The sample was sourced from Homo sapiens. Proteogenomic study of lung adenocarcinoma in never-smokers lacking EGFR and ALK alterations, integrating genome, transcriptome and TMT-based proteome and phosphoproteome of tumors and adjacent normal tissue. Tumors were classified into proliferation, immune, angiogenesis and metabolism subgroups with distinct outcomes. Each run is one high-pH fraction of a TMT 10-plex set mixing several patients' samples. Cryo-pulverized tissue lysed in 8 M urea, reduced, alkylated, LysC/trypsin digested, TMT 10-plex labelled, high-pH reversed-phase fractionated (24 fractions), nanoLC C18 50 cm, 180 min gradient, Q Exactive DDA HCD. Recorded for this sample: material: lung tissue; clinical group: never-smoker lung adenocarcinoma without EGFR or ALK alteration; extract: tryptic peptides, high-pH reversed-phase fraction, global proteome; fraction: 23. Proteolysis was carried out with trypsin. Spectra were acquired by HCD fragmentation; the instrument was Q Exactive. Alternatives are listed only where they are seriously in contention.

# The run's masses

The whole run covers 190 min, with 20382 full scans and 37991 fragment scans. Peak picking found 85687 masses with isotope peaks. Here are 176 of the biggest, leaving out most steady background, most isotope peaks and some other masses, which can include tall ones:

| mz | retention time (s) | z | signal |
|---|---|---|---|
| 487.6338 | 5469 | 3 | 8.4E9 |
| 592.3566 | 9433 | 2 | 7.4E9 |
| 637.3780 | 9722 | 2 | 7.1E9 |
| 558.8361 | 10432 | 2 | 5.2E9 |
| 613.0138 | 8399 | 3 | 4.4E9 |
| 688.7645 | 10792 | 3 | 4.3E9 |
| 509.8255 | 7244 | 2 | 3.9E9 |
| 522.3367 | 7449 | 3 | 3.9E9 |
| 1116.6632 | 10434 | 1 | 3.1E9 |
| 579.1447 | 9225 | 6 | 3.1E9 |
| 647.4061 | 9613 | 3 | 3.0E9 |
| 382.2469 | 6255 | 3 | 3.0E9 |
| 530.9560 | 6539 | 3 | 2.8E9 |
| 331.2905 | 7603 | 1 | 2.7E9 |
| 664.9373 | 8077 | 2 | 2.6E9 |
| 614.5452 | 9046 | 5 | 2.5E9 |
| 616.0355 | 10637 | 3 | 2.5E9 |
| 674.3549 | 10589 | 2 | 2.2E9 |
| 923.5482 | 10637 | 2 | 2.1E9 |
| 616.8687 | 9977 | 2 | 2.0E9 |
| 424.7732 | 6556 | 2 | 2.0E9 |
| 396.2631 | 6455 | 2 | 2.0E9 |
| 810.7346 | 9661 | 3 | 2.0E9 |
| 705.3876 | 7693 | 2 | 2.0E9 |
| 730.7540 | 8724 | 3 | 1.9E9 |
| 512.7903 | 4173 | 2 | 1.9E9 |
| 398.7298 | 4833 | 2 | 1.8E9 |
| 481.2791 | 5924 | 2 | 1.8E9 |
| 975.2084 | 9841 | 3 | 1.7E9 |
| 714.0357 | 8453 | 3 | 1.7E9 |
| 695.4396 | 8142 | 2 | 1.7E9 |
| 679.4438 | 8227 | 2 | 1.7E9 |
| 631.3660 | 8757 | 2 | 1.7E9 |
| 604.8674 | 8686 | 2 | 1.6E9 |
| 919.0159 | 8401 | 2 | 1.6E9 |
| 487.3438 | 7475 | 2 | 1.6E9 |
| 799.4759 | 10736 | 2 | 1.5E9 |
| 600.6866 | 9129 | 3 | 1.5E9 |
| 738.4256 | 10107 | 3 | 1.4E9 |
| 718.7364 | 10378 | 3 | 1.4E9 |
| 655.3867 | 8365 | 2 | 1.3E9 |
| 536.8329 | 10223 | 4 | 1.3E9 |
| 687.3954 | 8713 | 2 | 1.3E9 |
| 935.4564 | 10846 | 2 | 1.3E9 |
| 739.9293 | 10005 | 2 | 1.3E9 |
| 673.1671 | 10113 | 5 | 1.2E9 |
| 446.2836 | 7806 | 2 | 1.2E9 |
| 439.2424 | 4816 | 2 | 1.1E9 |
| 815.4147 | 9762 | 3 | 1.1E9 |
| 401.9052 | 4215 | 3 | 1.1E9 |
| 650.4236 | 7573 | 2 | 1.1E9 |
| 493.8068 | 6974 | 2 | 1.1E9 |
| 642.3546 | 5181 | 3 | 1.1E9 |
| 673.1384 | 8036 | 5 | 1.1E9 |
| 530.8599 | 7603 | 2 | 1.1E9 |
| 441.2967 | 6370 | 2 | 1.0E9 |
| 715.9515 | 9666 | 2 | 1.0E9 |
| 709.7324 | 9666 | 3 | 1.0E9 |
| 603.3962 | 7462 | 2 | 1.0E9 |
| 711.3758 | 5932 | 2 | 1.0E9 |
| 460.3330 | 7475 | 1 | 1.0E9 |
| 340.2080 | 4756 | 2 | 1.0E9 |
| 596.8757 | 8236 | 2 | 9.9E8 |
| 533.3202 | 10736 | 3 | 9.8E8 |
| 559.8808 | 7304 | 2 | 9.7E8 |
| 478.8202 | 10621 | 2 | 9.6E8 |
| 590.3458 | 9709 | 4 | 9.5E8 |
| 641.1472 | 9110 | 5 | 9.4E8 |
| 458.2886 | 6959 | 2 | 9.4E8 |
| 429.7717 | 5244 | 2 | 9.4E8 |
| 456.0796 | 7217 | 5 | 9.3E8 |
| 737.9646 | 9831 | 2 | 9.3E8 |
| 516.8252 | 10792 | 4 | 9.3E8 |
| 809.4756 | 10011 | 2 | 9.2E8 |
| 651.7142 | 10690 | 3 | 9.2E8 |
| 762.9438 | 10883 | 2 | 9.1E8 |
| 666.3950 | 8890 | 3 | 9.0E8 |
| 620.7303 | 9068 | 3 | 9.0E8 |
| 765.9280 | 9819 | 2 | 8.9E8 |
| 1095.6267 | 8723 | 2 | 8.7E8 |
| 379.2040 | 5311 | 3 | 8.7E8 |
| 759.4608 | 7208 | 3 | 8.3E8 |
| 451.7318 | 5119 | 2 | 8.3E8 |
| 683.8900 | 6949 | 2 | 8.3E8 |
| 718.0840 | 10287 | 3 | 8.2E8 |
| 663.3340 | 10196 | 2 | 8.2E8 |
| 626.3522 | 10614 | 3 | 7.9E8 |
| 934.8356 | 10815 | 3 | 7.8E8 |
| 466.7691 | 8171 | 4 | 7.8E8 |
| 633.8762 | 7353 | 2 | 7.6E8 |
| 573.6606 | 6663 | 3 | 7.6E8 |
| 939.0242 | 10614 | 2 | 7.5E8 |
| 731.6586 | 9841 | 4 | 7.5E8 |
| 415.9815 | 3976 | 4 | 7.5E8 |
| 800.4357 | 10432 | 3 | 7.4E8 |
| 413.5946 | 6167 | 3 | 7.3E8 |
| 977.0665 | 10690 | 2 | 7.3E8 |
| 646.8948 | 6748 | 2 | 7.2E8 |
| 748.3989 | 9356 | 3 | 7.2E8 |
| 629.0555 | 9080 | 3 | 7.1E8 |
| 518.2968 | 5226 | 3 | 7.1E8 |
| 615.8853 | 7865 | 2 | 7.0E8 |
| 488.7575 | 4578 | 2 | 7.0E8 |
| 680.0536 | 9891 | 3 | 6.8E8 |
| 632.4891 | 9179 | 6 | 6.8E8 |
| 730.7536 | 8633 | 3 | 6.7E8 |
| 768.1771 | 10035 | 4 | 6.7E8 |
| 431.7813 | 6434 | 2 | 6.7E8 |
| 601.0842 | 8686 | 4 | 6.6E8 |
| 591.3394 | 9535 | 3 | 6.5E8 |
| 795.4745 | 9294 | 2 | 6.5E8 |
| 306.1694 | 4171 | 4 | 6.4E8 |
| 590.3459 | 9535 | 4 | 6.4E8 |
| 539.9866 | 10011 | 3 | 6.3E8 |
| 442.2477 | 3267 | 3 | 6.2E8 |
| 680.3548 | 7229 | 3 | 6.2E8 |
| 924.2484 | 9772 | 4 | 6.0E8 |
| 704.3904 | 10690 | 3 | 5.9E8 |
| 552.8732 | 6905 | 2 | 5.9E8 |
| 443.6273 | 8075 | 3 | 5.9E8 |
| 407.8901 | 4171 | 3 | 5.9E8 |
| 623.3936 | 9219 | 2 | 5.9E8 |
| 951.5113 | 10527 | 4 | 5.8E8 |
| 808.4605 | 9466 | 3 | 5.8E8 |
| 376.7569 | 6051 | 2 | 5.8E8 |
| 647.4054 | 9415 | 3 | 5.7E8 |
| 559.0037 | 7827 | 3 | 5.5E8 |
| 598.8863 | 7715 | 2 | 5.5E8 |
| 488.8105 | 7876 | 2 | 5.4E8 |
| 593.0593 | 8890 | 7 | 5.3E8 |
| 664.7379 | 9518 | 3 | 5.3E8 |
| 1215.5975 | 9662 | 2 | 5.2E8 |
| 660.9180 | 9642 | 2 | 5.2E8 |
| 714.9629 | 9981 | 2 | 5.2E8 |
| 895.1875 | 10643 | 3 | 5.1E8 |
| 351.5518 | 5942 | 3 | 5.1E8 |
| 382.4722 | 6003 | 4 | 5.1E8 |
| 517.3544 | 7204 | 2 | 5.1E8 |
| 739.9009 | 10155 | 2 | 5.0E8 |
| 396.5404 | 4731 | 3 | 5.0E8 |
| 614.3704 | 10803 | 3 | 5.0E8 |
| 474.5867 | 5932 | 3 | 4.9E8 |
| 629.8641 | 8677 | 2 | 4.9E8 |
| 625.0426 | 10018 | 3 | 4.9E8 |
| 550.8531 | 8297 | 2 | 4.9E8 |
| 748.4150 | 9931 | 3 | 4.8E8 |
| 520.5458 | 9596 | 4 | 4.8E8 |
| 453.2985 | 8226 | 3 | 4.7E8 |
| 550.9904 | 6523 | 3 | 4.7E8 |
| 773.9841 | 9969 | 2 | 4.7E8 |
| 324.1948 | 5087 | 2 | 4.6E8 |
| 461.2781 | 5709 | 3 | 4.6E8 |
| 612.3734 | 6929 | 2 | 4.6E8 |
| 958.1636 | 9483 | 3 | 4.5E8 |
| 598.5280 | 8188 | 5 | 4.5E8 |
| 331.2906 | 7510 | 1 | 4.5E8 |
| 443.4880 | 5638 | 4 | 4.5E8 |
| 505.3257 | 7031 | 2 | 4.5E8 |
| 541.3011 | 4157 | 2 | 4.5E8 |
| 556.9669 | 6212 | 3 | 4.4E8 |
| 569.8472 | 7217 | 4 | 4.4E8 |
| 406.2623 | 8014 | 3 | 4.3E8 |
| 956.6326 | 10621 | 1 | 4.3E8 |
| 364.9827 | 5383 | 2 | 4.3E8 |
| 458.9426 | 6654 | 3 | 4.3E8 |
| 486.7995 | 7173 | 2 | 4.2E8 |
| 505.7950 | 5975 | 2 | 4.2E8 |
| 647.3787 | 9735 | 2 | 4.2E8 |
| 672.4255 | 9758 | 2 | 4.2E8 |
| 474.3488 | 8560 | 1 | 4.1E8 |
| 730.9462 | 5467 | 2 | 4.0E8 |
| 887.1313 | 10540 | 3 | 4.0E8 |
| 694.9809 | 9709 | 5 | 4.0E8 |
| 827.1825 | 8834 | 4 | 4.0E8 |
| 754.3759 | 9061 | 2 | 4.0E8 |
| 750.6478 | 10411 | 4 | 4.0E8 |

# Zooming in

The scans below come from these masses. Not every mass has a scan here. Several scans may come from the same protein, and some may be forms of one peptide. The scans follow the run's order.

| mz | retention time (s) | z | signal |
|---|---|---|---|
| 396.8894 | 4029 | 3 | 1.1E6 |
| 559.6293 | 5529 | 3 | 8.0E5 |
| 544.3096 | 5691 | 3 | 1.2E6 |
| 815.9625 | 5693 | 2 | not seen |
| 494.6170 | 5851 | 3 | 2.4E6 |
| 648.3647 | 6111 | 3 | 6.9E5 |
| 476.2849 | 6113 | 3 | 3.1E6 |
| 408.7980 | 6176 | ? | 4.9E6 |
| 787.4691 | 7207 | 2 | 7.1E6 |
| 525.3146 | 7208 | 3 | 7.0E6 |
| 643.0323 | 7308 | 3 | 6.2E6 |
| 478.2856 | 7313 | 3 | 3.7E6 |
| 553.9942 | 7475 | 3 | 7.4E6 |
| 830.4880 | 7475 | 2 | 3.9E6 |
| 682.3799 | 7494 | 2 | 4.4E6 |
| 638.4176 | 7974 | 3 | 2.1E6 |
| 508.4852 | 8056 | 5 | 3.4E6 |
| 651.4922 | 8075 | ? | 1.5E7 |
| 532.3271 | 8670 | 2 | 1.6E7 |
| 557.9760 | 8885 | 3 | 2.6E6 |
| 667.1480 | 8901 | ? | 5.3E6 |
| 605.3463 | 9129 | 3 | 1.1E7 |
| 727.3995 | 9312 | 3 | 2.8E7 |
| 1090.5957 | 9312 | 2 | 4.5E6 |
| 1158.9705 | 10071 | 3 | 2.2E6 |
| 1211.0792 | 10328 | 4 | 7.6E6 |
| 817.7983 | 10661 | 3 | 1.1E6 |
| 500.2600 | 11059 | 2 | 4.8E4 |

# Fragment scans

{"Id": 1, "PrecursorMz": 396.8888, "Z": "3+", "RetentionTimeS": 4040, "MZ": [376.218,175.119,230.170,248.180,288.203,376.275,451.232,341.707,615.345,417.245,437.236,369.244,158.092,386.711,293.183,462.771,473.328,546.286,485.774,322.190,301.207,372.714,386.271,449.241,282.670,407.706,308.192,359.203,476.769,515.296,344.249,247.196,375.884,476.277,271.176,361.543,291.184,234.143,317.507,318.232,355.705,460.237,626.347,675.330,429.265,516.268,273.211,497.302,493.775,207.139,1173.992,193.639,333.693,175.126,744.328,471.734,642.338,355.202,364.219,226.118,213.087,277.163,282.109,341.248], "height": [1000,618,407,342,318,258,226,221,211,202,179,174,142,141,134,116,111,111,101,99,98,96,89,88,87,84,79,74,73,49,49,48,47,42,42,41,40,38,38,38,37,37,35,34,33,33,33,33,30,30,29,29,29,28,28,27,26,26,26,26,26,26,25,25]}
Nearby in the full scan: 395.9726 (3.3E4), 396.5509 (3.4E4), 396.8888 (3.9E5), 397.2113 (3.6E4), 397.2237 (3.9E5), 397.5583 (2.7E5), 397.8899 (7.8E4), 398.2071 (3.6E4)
Sequence: (+229.16)-RQEEELR, confident
Source protein: GRIP1-associated protein 1 (GRIPAP1, Q4V328) (or a close relative)
Matched peaks: y1 at 175.119, y2 at 288.203, y3 at 417.245, y4 at 546.286, y5 at 675.330, b1 at 386.271, b1++ at 193.639, b3++ at 322.190, b4++ at 386.711, b5++ at 451.232, y1-NH3 at 158.092, y2-NH3 at 271.176, b2-NH3 at 497.302, b3-NH3 at 626.347, intact tag at 230.170

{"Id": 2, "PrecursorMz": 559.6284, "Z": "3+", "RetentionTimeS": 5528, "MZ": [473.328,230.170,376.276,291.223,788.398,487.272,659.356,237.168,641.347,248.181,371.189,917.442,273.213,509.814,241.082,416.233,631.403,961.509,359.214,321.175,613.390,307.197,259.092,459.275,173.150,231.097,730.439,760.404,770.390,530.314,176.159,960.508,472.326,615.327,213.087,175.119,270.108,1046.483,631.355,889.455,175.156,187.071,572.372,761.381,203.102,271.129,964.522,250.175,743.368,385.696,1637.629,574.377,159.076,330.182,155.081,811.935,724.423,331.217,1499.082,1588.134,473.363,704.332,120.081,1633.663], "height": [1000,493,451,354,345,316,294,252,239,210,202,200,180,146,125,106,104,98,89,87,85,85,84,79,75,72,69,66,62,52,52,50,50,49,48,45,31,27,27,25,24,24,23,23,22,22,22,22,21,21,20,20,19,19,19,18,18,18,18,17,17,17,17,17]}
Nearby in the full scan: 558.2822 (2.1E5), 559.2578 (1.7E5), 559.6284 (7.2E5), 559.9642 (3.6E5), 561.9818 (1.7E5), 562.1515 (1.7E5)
Sequence: (+229.16)-EGAATEEEGTPK(+229.16), confident
Source protein: Brain acid soluble protein 1 (BASP1, P80723)
Matched peaks: y1 at 376.276, y2 at 473.328, y2++ at 237.168, y3 at 574.377, y4 at 631.403, b1 at 359.214, b2 at 416.233, b3 at 487.272, b5 at 659.356, b6 at 788.398, b7 at 917.442, b8 at 1046.483, y4-H2O at 613.390, y4-H2O++ at 307.197, b5-H2O at 641.347, b6-H2O at 770.390, a1 at 331.217, a3 at 459.275, a6 at 760.404, GT internal at 159.076, EG internal at 187.071, TE-CO internal at 203.102, TE-H2O internal at 213.087, TE internal at 231.097, EE-H2O internal at 241.082, EE internal at 259.092, intact tag at 230.170

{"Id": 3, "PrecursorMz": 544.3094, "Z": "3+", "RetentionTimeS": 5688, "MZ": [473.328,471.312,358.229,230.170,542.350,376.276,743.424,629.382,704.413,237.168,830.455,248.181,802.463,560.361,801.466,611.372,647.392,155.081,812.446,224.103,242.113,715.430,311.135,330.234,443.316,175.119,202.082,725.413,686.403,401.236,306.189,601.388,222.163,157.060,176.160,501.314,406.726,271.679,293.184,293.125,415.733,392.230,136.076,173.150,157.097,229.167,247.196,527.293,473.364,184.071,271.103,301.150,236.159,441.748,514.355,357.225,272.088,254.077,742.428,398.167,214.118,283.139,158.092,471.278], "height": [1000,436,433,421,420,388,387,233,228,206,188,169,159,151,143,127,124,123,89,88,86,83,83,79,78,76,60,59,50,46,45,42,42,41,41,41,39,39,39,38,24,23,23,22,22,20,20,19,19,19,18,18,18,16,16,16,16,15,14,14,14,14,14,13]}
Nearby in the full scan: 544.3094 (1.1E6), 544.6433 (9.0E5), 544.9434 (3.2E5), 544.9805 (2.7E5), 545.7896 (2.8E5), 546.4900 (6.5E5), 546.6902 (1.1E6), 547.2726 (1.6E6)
Sequence: (+229.16)-QIASNSPGSSPK(+229.16), confident
Source protein: Protein TANC1 (TANC1, Q9C0D5)
Matched peaks: y1 at 376.276, y2 at 473.328, y2++ at 237.168, y3 at 560.361, y4 at 647.392, y5 at 704.413, y6 at 801.466, y6++ at 401.236, b1 at 358.229, b2 at 471.312, b3 at 542.350, b4 at 629.382, b5 at 743.424, b6 at 830.455, y3-H2O++ at 271.679, y5-H2O at 686.403, y6-H2O++ at 392.230, b4-H2O at 611.372, b5-H2O at 725.413, b6-H2O at 812.446, a1 at 330.234, a2 at 443.316, a3 at 514.355, a4 at 601.388, a5 at 715.430, a6 at 802.463, PG internal at 155.081, SN-H2O internal at 184.071, SN internal at 202.082, SPG-H2O internal at 224.103, SPG internal at 242.113, intact tag at 230.170

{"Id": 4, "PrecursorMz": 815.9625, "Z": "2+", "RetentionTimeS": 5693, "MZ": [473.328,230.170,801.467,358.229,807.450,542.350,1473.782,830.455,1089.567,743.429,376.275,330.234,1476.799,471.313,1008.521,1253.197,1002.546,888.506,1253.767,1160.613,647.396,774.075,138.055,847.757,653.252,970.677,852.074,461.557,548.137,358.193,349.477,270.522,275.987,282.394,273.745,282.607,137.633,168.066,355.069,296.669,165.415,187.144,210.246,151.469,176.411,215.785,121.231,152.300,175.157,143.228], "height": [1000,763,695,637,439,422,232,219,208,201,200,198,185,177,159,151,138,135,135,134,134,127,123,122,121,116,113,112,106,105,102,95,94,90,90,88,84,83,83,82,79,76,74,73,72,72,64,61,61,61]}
Same neutral mass as scan 3, at another charge and at about the same time. Recurring here: that scan's b2, b3, b5, b6, y1, y2, y4 and y6.
Sequence: (+229.16)-QIASNSPGSSPK(+229.16), confident
Source protein: Protein TANC1 (TANC1, Q9C0D5)
Matched peaks: y1 at 376.275, y2 at 473.328, y4 at 647.396, y6 at 801.467, y7 at 888.506, y8 at 1002.546, y9 at 1089.567, y10 at 1160.613, b1 at 358.229, b2 at 471.313, b3 at 542.350, b5 at 743.429, b6 at 830.455, a1 at 330.234, precursor-NH3++ at 807.450, intact tag at 230.170

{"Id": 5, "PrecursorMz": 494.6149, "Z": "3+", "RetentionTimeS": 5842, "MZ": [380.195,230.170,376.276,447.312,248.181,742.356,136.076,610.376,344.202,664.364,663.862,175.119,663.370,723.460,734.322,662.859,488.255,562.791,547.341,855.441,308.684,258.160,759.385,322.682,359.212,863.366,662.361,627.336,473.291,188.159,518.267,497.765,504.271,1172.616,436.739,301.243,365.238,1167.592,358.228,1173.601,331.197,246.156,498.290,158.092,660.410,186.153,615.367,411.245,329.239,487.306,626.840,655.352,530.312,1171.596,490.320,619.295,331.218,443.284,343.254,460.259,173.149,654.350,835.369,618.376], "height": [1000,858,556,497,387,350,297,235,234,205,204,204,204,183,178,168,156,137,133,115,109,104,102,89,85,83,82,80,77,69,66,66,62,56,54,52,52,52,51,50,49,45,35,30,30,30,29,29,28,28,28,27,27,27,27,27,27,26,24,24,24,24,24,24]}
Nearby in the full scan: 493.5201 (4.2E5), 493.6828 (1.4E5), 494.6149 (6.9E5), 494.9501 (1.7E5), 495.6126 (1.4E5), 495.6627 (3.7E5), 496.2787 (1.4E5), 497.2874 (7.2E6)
Sequence: (+229.16)-EREDLYAK(+229.16), confident
Source protein: Early endosome antigen 1 (EEA1, Q15075)
Matched peaks: y1 at 376.276, y2 at 447.312, y3 at 610.376, y4 at 723.460, b1 at 359.212, b2++ at 258.160, b3++ at 322.682, b4 at 759.385, b4++ at 380.195, b5++ at 436.739, b6++ at 518.267, b2-NH3 at 498.290, b4-NH3 at 742.356, b5-NH3 at 855.441, a1 at 331.218, Y immonium at 136.076, intact tag at 230.170

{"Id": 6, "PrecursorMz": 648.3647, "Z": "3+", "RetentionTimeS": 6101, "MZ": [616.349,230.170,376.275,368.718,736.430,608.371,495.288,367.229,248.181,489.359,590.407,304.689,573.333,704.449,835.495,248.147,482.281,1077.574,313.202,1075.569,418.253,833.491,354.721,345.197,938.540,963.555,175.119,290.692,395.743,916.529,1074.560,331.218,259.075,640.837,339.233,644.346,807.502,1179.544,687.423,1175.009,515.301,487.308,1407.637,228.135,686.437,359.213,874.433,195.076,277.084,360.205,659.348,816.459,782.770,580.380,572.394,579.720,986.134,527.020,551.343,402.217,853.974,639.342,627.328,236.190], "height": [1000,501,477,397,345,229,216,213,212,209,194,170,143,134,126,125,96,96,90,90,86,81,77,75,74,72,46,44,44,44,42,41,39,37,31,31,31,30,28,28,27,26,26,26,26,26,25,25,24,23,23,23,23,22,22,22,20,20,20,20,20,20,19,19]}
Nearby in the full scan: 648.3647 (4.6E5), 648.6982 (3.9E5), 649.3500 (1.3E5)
Sequence: (+229.16)-HQLQVQM(+15.99)ENTLK(+229.16), confident
Source protein: Early endosome antigen 1 (EEA1, Q15075)
Matched peaks: y1 at 376.275, y2 at 489.359, y3 at 590.407, y4 at 704.449, y5 at 833.491, b1 at 367.229, b2 at 495.288, b2++ at 248.147, b3 at 608.371, b3++ at 304.689, b4 at 736.430, b4++ at 368.718, b5 at 835.495, b5++ at 418.253, b6 at 963.555, b6++ at 482.281, y3-H2O at 572.394, y4-H2O at 686.437, y4-NH3 at 687.423, y5-NH3 at 816.459, y6-CH4SO at 916.529, y9-H2O++ at 659.348, b4-NH3++ at 360.205, a1 at 339.233, a3 at 580.380, a5 at 807.502, QV internal at 228.135, M(+15.99)E-H2O internal at 259.075, M(+15.99)E internal at 277.084, intact tag at 230.170

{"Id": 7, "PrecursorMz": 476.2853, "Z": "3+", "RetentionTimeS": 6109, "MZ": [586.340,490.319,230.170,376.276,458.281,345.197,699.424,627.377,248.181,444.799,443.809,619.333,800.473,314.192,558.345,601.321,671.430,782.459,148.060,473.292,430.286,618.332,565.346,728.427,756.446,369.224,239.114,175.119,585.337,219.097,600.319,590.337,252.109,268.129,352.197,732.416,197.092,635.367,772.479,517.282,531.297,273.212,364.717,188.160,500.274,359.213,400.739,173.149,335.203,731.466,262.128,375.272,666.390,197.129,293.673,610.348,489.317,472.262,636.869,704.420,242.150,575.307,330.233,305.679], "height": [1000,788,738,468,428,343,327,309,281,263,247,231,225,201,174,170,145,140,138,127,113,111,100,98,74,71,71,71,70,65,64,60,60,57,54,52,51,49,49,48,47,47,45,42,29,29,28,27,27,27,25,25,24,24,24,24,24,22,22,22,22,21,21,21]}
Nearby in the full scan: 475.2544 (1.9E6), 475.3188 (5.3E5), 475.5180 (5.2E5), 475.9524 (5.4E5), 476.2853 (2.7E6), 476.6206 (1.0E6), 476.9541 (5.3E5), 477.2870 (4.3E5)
Sequence: (+229.16)-DLQLTHNK(+229.16), confident
Source protein: Lumican (LUM, P51884)
Matched peaks: y1 at 376.276, y2 at 490.319, y3 at 627.377, y3++ at 314.192, y4 at 728.427, y4++ at 364.717, b1 at 345.197, b2 at 458.281, b3 at 586.340, b4 at 699.424, b5 at 800.473, y2-NH3 at 473.292, y3-NH3 at 610.348, y3-NH3++ at 305.679, b5-H2O at 782.459, b7-H2O++ at 517.282, a2 at 430.286, a3 at 558.345, a4 at 671.430, a5 at 772.479, TH internal at 239.114, LQ internal at 242.150, HN internal at 252.109, LTH internal at 352.197, intact tag at 230.170

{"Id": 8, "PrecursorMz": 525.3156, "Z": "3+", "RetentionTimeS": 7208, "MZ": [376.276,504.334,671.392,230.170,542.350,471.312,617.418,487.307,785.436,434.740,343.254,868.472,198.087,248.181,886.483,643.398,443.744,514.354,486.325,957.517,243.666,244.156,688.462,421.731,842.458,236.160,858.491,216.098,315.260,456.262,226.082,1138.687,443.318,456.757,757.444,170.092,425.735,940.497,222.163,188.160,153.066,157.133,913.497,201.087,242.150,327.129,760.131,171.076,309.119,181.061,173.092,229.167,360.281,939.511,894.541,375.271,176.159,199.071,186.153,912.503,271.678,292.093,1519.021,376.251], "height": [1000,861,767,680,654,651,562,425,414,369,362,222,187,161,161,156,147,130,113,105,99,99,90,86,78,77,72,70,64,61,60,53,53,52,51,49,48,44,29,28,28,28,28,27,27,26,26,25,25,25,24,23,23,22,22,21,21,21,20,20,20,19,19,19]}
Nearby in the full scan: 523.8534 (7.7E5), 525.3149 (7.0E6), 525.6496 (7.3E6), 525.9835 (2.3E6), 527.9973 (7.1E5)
Sequence: (+229.16)-LQAENTALQK(+229.16), confident
Source protein: GRIP1-associated protein 1 (GRIPAP1, Q4V328)
Matched peaks: y1 at 376.276, y2 at 504.334, y3 at 617.418, y4 at 688.462, b1 at 343.254, b2 at 471.312, b3 at 542.350, b4 at 671.392, b5 at 785.436, b6 at 886.483, b7 at 957.517, y2-H2O at 486.325, y2-NH3 at 487.307, y2-NH3++ at 244.156, b6-H2O at 868.472, b7-H2O at 939.511, b7-NH3 at 940.497, a1 at 315.260, a2 at 443.318, a3 at 514.354, a4 at 643.398, a5 at 757.444, a6 at 858.491, TA internal at 173.092, NT-H2O internal at 198.087, AE internal at 201.087, NT internal at 216.098, LQ internal at 242.150, intact tag at 230.170

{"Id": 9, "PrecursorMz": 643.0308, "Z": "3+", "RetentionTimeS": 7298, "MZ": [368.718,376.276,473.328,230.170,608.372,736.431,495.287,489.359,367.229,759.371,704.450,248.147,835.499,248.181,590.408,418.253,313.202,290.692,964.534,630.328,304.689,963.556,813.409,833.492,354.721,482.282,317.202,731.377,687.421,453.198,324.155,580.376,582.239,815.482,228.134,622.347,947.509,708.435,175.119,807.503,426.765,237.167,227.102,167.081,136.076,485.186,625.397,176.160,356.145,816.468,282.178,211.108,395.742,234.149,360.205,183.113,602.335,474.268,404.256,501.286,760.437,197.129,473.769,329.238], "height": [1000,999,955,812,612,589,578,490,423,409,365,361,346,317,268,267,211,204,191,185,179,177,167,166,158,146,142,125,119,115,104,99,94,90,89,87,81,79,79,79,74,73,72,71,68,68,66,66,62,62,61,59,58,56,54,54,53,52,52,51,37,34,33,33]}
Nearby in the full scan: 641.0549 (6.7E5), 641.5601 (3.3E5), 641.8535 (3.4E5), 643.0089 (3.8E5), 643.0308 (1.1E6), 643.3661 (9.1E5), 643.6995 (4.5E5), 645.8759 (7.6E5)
Relative to scan 6, this peptide measures about 16.00 Da lighter. The peaks in common include scan 6's b5++, b6, b6++, y1, y2, y3, y4 and y5.
Sequence: (+229.16)-HQLQVQMENTLK(+229.16), confident
Source protein: Early endosome antigen 1 (EEA1, Q15075)
Matched peaks: y1 at 376.276, y2 at 489.359, y3 at 590.408, y4 at 704.450, y5 at 833.492, y6 at 964.534, b1 at 367.229, b2 at 495.287, b2++ at 248.147, b3 at 608.372, b3++ at 304.689, b4 at 736.431, b4++ at 368.718, b5 at 835.499, b5++ at 418.253, b6 at 963.556, b6++ at 482.282, y4-NH3 at 687.421, y5-H2O at 815.482, y5-NH3 at 816.468, y6-NH3 at 947.509, b4-NH3++ at 360.205, b6-NH3++ at 473.769, a3 at 580.376, a4 at 708.435, a5 at 807.503, QV internal at 228.134, intact tag at 230.170

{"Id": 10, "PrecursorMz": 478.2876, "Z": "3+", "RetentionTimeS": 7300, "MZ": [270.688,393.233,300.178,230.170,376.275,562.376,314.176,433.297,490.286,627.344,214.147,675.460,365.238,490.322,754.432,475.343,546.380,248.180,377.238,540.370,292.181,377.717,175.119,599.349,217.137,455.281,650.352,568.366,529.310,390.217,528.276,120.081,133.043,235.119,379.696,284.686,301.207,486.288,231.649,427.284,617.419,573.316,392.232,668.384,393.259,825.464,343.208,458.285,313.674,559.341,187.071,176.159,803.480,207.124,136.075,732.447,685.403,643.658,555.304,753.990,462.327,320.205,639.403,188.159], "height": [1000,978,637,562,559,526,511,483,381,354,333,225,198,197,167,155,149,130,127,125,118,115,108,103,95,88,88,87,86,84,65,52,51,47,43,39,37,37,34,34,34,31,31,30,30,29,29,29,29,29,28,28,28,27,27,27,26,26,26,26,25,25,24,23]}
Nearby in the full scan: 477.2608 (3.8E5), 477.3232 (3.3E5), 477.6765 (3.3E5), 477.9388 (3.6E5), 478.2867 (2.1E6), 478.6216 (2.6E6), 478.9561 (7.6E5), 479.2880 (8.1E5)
Sequence: (+229.16)-YPHMLSVK(+229.16), probable
Source protein: U6 snRNA-associated Sm-like protein LSm2 (LSM2, Q9Y333)
Matched peaks: y1 at 376.275, y2 at 475.343, y3 at 562.376, y4 at 675.460, b1 at 393.233, b2 at 490.286, b3 at 627.344, b3++ at 314.176, b4++ at 379.696, a1 at 365.238, a3 at 599.349, PH-CO internal at 207.124, PH internal at 235.119, Y immonium at 136.075, intact tag at 230.170

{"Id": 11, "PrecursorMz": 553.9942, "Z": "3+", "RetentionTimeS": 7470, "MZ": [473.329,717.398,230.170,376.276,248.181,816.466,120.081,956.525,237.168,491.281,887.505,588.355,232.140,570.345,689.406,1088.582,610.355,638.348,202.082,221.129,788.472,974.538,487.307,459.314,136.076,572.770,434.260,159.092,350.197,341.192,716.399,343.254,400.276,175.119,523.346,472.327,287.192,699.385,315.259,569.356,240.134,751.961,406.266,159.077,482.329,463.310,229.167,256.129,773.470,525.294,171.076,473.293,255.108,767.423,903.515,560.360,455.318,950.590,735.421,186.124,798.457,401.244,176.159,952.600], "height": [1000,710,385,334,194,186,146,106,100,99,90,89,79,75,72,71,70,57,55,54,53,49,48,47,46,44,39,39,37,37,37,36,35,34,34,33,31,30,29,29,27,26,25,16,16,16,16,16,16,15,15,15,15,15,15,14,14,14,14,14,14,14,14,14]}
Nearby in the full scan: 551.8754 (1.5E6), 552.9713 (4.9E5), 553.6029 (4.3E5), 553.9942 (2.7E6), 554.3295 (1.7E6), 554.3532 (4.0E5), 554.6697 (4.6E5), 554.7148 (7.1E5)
Sequence: (+229.16)-LGSTEVASNVPK(+229.16), confident
Source protein: YTH domain-containing family protein 2 (YTHDF2, Q9Y5A9)
Matched peaks: y1 at 376.276, y2 at 473.329, y2++ at 237.168, y5 at 773.470, b1 at 343.254, b2 at 400.276, b3 at 487.307, b4 at 588.355, b5 at 717.398, b6 at 816.466, b7 at 887.505, b8 at 974.538, b9 at 1088.582, y2-H2O at 455.318, b4-H2O at 570.345, b5-H2O at 699.385, b6-H2O at 798.457, b8-H2O at 956.525, a1 at 315.259, a3 at 459.314, a4 at 560.360, a5 at 689.406, a6 at 788.472, AS internal at 159.077, SN internal at 202.082, intact tag at 230.170

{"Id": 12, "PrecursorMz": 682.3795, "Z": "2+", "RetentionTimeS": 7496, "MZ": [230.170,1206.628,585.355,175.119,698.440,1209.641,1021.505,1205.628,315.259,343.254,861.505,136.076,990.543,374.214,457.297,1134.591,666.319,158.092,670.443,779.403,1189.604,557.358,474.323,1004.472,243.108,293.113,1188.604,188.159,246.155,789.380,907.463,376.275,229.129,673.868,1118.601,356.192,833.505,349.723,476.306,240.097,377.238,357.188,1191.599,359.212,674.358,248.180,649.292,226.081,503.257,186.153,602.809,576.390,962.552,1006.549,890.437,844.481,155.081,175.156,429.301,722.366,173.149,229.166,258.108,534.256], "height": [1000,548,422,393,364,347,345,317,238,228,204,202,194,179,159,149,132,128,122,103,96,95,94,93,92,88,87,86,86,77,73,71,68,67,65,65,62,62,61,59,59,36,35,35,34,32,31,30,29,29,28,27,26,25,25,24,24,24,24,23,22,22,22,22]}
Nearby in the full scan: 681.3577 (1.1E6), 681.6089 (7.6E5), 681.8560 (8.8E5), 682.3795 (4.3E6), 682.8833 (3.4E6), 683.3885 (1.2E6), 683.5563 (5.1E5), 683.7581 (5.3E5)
Sequence: (+229.16)-INQLYEQAR, confident
Source protein: Fermitin family homolog 1 (FERMT1, Q9BQL6)
Matched peaks: y1 at 175.119, y2 at 246.155, y3 at 374.214, y4 at 503.257, y5 at 666.319, y6 at 779.403, y7 at 907.463, y8 at 1021.505, b1 at 343.254, b2 at 457.297, b3 at 585.355, b4 at 698.440, b5 at 861.505, b6 at 990.543, b7 at 1118.601, y1-NH3 at 158.092, y2-NH3 at 229.129, y3-NH3 at 357.188, y5-NH3 at 649.292, y7-NH3 at 890.437, y8-NH3 at 1004.472, b5-NH3 at 844.481, a1 at 315.259, a2 at 429.301, a3 at 557.358, a4 at 670.443, a5 at 833.505, a6 at 962.552, precursor-NH3++ at 673.868, EQ-H2O internal at 240.097, NQ internal at 243.108, EQ internal at 258.108, YE internal at 293.113, NQL internal at 356.192, QLYE internal at 534.256, Y immonium at 136.076, intact tag at 230.170

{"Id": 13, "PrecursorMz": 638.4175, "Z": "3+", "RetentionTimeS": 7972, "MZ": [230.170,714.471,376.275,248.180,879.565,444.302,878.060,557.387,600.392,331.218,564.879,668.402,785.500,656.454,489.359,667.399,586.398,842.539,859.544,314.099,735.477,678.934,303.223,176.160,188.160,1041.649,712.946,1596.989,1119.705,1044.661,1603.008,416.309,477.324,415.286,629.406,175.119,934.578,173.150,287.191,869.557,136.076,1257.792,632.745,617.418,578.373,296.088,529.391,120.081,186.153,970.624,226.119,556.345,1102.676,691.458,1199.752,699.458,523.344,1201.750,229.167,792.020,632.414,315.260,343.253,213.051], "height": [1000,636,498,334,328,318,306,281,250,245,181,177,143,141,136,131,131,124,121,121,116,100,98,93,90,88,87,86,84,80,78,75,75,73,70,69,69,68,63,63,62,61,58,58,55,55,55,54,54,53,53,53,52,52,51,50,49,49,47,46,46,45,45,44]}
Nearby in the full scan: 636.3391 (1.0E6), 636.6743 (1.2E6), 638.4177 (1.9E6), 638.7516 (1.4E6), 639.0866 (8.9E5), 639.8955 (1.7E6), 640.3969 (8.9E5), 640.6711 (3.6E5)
Sequence: (+229.16)-TLIVEGK(+229.16)PQIK(+229.16), confident
Source protein: CD166 antigen (ALCAM, Q13740)
Matched peaks: y1 at 376.275, y2 at 489.359, y3 at 617.418, y4 at 714.471, y6++ at 564.879, y7 at 1257.792, y7++ at 629.406, y8++ at 678.934, y9++ at 735.477, y10++ at 792.020, b1 at 331.218, b2 at 444.302, b3 at 557.387, b4 at 656.454, b5 at 785.500, b7++ at 600.392, b9++ at 712.946, a1 at 303.223, a2 at 416.309, a3 at 529.391, precursor-H2O+++ at 632.414, precursor-NH3+++ at 632.745, PQ internal at 226.119, GK(+229.16) internal at 415.286, intact tag at 230.170

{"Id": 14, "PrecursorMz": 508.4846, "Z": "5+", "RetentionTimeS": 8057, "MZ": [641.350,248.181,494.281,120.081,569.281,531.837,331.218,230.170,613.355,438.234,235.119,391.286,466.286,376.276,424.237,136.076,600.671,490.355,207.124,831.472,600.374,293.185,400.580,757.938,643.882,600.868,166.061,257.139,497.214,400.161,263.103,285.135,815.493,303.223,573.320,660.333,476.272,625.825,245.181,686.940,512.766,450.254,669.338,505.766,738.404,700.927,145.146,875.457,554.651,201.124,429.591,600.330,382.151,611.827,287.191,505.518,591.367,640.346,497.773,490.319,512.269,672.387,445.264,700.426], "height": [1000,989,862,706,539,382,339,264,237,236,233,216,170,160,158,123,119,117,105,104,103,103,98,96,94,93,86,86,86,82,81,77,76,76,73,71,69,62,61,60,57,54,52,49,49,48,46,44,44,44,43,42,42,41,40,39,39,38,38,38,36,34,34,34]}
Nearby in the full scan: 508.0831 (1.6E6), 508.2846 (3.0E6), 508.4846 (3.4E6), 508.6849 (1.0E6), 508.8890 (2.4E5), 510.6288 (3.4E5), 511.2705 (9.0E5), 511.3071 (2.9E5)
Sequence: not identified

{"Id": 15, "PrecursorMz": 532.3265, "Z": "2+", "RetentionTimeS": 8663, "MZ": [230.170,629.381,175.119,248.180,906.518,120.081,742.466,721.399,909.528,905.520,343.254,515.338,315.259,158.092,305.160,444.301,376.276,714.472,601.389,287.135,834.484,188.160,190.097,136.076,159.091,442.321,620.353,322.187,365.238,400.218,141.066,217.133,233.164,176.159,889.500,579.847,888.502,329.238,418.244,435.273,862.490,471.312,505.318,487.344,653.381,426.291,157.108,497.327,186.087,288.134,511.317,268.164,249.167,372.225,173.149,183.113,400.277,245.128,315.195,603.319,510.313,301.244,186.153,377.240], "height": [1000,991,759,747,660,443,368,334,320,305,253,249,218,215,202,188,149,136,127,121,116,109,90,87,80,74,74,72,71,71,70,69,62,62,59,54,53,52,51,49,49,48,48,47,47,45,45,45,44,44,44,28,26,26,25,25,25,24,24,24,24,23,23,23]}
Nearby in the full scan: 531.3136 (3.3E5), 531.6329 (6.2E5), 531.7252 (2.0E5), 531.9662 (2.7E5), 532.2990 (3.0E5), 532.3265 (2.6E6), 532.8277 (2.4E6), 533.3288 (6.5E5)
Sequence: (+229.16)-ITANLFR, confident
Source protein: Alpha-mannosidase 2 (MAN2A1, Q16706)
Matched peaks: y1 at 175.119, y2 at 322.187, y3 at 435.273, y5 at 620.353, y6 at 721.399, b1 at 343.254, b2 at 444.301, b3 at 515.338, b4 at 629.381, b5 at 742.466, y1-H2O at 157.108, y1-NH3 at 158.092, y2-NH3 at 305.160, y3-NH3 at 418.244, y5-NH3 at 603.319, b2-H2O at 426.291, b3-H2O at 497.327, a1 at 315.259, a3 at 487.344, a4 at 601.389, a5 at 714.472, AN internal at 186.087, TAN internal at 287.135, TANL internal at 400.218, F immonium at 120.081, intact tag at 230.170

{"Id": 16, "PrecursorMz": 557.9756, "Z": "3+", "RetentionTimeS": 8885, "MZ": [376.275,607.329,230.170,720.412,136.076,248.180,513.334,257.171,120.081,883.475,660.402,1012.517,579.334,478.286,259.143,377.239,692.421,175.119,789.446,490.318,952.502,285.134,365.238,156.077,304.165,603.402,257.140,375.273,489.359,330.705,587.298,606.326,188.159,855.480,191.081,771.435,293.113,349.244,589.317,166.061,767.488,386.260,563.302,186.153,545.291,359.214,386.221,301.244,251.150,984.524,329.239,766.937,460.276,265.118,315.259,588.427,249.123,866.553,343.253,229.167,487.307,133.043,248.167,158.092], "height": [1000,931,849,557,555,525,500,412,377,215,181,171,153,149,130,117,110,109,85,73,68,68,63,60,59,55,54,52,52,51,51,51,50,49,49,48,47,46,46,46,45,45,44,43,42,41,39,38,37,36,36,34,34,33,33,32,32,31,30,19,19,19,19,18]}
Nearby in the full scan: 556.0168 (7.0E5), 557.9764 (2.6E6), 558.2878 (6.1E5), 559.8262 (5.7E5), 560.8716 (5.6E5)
Sequence: (+229.16)-FTEIYEFHK(+229.16), confident
Source protein: Putative neutrophil cytosol factor 1B (NCF1B, A6NI72) (or a close relative)
Matched peaks: y1 at 376.275, y2 at 513.334, y2++ at 257.171, y3 at 660.402, y3++ at 330.705, y4 at 789.446, y5 at 952.502, b1 at 377.239, b2 at 478.286, b3 at 607.329, b4 at 720.412, b5 at 883.475, b6 at 1012.517, y4-H2O at 771.435, y4-H2O++ at 386.221, b2-H2O at 460.276, b3-H2O at 589.317, a1 at 349.244, a3 at 579.334, a4 at 692.421, a5 at 855.480, a6 at 984.524, FH-CO internal at 257.140, YE-CO internal at 265.118, FH internal at 285.134, YE internal at 293.113, F immonium at 120.081, Y immonium at 136.076, intact tag at 230.170

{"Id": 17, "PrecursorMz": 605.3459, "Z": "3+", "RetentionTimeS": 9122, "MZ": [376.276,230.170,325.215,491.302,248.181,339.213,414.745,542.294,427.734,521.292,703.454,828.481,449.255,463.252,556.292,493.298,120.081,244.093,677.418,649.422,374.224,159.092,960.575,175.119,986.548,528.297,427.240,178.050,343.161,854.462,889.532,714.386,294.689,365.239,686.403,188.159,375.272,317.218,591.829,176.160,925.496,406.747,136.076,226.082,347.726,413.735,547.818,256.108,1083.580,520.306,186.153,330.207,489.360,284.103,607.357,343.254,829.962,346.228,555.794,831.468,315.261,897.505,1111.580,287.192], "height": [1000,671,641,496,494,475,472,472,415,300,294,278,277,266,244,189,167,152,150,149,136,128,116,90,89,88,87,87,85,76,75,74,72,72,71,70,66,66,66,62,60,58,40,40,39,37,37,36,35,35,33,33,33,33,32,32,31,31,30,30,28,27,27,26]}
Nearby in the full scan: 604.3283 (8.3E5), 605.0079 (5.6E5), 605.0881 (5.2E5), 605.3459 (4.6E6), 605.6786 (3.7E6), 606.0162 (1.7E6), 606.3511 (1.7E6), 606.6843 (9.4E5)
Sequence: no confident match

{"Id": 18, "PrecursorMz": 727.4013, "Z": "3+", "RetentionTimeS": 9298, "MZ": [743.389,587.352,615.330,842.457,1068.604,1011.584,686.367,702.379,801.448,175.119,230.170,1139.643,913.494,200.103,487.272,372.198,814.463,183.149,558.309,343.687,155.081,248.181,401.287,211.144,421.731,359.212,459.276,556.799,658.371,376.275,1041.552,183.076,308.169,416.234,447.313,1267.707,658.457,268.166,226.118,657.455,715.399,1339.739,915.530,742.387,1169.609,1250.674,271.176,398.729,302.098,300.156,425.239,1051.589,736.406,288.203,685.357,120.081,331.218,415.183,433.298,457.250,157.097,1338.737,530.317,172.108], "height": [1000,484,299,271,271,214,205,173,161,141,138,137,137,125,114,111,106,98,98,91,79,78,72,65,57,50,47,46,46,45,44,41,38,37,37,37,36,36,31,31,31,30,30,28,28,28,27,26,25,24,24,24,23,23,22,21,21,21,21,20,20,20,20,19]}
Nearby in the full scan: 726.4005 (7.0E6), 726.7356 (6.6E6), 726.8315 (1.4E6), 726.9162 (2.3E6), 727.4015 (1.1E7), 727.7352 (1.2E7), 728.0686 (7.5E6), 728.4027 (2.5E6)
Sequence: (+229.16)-EGAAGAGVAQAGPLVDGELLR, confident
Source protein: GRIP1-associated protein 1 (GRIPAP1, Q4V328)
Matched peaks: y1 at 175.119, y2 at 288.203, y3 at 401.287, y5 at 587.352, y6 at 702.379, y7 at 801.448, y9 at 1011.584, y10 at 1068.604, y11 at 1139.643, y12 at 1267.707, y13 at 1338.737, b1 at 359.212, b2 at 416.234, b3 at 487.272, b4 at 558.309, b5 at 615.330, b6 at 686.367, b7 at 743.389, b8 at 842.457, b9 at 913.494, b10 at 1041.552, b12 at 1169.609, y2-NH3 at 271.176, y6-NH3 at 685.357, y12-NH3 at 1250.674, a1 at 331.218, a3 at 459.276, a4 at 530.317, a6 at 658.371, a7 at 715.399, a8 at 814.463, GP internal at 155.081, GV internal at 157.097, AQ-CO internal at 172.108, PL-CO internal at 183.149, AQ internal at 200.103, PL internal at 211.144, AGP internal at 226.118, GPL internal at 268.166, GEL internal at 300.156, DGE internal at 302.098, DGEL internal at 415.183, PLVD internal at 425.239, intact tag at 230.170, y13 isotope at 1339.739

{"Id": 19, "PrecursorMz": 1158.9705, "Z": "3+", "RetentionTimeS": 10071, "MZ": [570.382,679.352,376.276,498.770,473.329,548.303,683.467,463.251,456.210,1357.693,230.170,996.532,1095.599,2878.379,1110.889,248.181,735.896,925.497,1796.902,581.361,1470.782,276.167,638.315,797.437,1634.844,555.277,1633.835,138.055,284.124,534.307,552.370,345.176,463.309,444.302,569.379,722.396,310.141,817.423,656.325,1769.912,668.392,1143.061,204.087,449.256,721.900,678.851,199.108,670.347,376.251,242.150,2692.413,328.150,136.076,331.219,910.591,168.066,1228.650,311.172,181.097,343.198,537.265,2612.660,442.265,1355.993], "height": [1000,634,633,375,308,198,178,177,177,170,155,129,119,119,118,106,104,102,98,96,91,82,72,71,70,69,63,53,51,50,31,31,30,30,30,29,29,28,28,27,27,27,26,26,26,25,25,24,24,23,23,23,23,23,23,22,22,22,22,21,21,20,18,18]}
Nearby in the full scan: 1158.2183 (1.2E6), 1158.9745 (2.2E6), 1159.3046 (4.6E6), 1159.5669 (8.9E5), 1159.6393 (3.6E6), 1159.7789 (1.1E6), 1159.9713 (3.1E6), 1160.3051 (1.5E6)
Sequence: (+229.16)-TIHSEQAVFDIYYPTEQVTIQVLPPK(+229.16), confident
Source protein: CD166 antigen (ALCAM, Q13740)
Matched peaks: y1 at 376.276, y2 at 473.329, y3 at 570.382, y4 at 683.467, y6 at 910.591, b1 at 331.219, b2 at 444.302, b3 at 581.361, b4 at 668.392, b5 at 797.437, b6 at 925.497, b6++ at 463.251, b7 at 996.532, b7++ at 498.770, b8 at 1095.599, b8++ at 548.303, b10 at 1357.693, b10++ at 679.352, b11 at 1470.782, b11++ at 735.896, b12 at 1633.835, b12++ at 817.423, b13 at 1796.902, y3-H2O at 552.370, b10-H2O++ at 670.347, PT-H2O internal at 181.097, PT internal at 199.108, IQ internal at 242.150, PTE-H2O internal at 310.141, PTE internal at 328.150, TIQ internal at 343.198, QVTI internal at 442.265, PTEQ internal at 456.210, PTEQV internal at 555.277, PTEQVT internal at 656.325, Y immonium at 136.076, intact tag at 230.170, b12 isotope at 1634.844

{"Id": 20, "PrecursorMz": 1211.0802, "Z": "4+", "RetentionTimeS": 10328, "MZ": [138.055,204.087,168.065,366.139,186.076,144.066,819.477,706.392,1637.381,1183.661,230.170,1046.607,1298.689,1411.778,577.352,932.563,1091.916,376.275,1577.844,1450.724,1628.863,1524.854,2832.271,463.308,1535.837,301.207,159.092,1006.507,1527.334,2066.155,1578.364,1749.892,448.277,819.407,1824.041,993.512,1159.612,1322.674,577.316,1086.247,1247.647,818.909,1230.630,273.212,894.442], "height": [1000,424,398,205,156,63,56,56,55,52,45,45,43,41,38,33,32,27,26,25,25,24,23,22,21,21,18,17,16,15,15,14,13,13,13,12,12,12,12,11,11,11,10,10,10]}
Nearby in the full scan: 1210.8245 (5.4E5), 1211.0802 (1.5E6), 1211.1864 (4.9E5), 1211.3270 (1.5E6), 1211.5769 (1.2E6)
Sequence: (+229.16)-AFENVTDLQWLILDHNLLENSK(+229.16), glycosylated (about 1769 Da of glycan, composition uncertain), taking the precursor as the M+2 isotope peak, probable
Source protein: Lumican (LUM, P51884)
Matched peaks: y1 at 376.275, y2 at 463.308, y3 at 577.352, y4 at 706.392, y5 at 819.477, y6 at 932.563, y7 at 1046.607, y8 at 1183.661, y9 at 1298.689, y10 at 1411.778, y11 at 1524.854, y13 at 1824.041, b1 at 301.207, b2 at 448.277, b3 at 577.316, b7 at 1006.507, b9 at 1247.647, b9-NH3 at 1230.630, a1 at 273.212, ox HexNAc fragment at 138.055, ox HexNAc fragment at 144.066, ox HexNAc-2H2O at 168.065, ox HexNAc-H2O at 186.076, ox HexNAc at 204.087, ox HexHexNAc at 366.139, Y1+++ at 1091.916, Y2+++ at 1159.612, Y0++ at 1535.837, Y1++ at 1637.381, W immonium at 159.092, intact tag at 230.170

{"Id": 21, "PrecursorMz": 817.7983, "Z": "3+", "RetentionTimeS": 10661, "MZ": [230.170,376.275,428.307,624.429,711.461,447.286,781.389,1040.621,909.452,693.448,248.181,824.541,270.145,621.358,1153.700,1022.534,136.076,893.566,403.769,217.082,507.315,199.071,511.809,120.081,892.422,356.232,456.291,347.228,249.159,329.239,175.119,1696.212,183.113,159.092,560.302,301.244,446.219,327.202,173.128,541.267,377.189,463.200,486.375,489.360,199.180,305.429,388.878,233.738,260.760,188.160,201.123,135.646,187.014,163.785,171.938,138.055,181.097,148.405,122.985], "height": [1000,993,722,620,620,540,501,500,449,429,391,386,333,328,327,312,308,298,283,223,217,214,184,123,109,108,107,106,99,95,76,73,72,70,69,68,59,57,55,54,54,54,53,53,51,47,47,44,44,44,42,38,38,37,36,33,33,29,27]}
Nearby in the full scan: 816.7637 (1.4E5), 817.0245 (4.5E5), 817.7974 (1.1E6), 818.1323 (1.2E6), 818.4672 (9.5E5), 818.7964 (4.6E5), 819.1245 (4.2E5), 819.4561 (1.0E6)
Sequence: (+229.16)-VVPVSLSELYLLQC(+57.02)NMK(+229.16), confident
Source protein: Protein TANC1 (TANC1, Q9C0D5)
Matched peaks: y1 at 376.275, y2 at 507.315, y3 at 621.358, y4 at 781.389, y5 at 909.452, y6 at 1022.534, b1 at 329.239, b2 at 428.307, b4 at 624.429, b5 at 711.461, b6 at 824.541, b8 at 1040.621, b9 at 1153.700, y5-NH3 at 892.422, b5-H2O at 693.448, b7-H2O at 893.566, a1 at 301.244, SL-CO internal at 173.128, SL-H2O internal at 183.113, SE-H2O internal at 199.071, SL internal at 201.123, SE internal at 217.082, Y immonium at 136.076, intact tag at 230.170

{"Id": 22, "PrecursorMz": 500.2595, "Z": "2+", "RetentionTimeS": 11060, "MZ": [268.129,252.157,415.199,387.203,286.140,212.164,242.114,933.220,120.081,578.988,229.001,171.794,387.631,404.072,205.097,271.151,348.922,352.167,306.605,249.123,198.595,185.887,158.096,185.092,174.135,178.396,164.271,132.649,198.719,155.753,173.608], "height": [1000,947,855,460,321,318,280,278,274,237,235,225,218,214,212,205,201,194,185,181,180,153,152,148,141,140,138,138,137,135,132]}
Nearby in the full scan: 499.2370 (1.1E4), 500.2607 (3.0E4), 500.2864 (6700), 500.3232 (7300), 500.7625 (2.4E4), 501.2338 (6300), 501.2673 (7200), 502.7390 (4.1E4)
Sequence: not identified

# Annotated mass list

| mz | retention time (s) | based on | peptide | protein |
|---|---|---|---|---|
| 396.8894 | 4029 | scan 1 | (+229.16)-RQEEELR | GRIPAP1 (or a close relative) |
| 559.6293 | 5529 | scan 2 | (+229.16)-EGAATEEEGTPK(+229.16) | BASP1 |
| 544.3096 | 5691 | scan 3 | (+229.16)-QIASNSPGSSPK(+229.16) | TANC1 |
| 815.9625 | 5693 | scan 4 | (+229.16)-QIASNSPGSSPK(+229.16) | TANC1 |
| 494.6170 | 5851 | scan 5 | (+229.16)-EREDLYAK(+229.16) | EEA1 |
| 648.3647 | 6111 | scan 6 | (+229.16)-HQLQVQM(+15.99)ENTLK(+229.16) | EEA1 |
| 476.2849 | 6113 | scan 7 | (+229.16)-DLQLTHNK(+229.16) | LUM |
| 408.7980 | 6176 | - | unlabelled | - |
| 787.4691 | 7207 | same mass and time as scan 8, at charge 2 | (+229.16)-LQAENTALQK(+229.16) | GRIPAP1 |
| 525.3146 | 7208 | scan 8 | (+229.16)-LQAENTALQK(+229.16) | GRIPAP1 |
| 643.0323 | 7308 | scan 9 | (+229.16)-HQLQVQMENTLK(+229.16) | EEA1 |
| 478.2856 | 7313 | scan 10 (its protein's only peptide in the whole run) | (+229.16)-YPHMLSVK(+229.16) | LSM2 (rests on one peptide) |
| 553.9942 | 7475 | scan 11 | (+229.16)-LGSTEVASNVPK(+229.16) | YTHDF2 |
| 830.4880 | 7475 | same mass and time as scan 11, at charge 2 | (+229.16)-LGSTEVASNVPK(+229.16) | YTHDF2 |
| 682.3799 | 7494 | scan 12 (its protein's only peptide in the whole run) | (+229.16)-INQLYEQAR | FERMT1 (rests on one peptide) |
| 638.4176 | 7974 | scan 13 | (+229.16)-TLIVEGK(+229.16)PQIK(+229.16) | ALCAM |
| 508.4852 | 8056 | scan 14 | unlabelled | - |
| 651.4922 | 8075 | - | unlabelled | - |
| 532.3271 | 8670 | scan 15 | (+229.16)-ITANLFR | MAN2A1 |
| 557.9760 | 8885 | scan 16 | (+229.16)-FTEIYEFHK(+229.16) | NCF1B (or a close relative) |
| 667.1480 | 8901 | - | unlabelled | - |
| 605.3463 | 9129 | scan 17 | unlabelled | - |
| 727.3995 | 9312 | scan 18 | (+229.16)-EGAAGAGVAQAGPLVDGELLR | GRIPAP1 |
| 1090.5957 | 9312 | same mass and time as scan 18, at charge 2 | (+229.16)-EGAAGAGVAQAGPLVDGELLR | GRIPAP1 |
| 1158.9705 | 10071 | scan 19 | (+229.16)-TIHSEQAVFDIYYPTEQVTIQVLPPK(+229.16) | ALCAM |
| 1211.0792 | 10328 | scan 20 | (+229.16)-AFENVTDLQWLILDHNLLENSK(+229.16), glycosylated (about 1769 Da of glycan, composition uncertain), taking the precursor as the M+2 isotope peak | LUM |
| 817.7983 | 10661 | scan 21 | (+229.16)-VVPVSLSELYLLQC(+57.02)NMK(+229.16) | TANC1 |
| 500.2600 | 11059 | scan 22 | unlabelled | - |

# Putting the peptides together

- Scans 1, 8 and 18: 3 peptides of GRIP1-associated protein 1 (GRIPAP1, Q4V328). These scans cover residues 119-149 and 482-488 of its 841 residues. 1 of the peptides could also come from a close relative.
- Scans 3, 4 and 21: 2 peptides of Protein TANC1 (TANC1, Q9C0D5). These scans cover residues 439-450 and 728-744 of its 1861 residues.
- Scans 5, 6 and 9: 2 peptides of Early endosome antigen 1 (EEA1, Q15075). These scans cover residues 545-552 and 899-910 of its 1411 residues.
- Scans 7 and 20: 2 peptides of Lumican (LUM, P51884). These scans cover residues 85-106 and 141-148 of its 338 residues.
- Scans 13 and 19: 2 peptides of CD166 antigen (ALCAM, Q13740). These scans cover residues 232-257 and 409-419 of its 583 residues.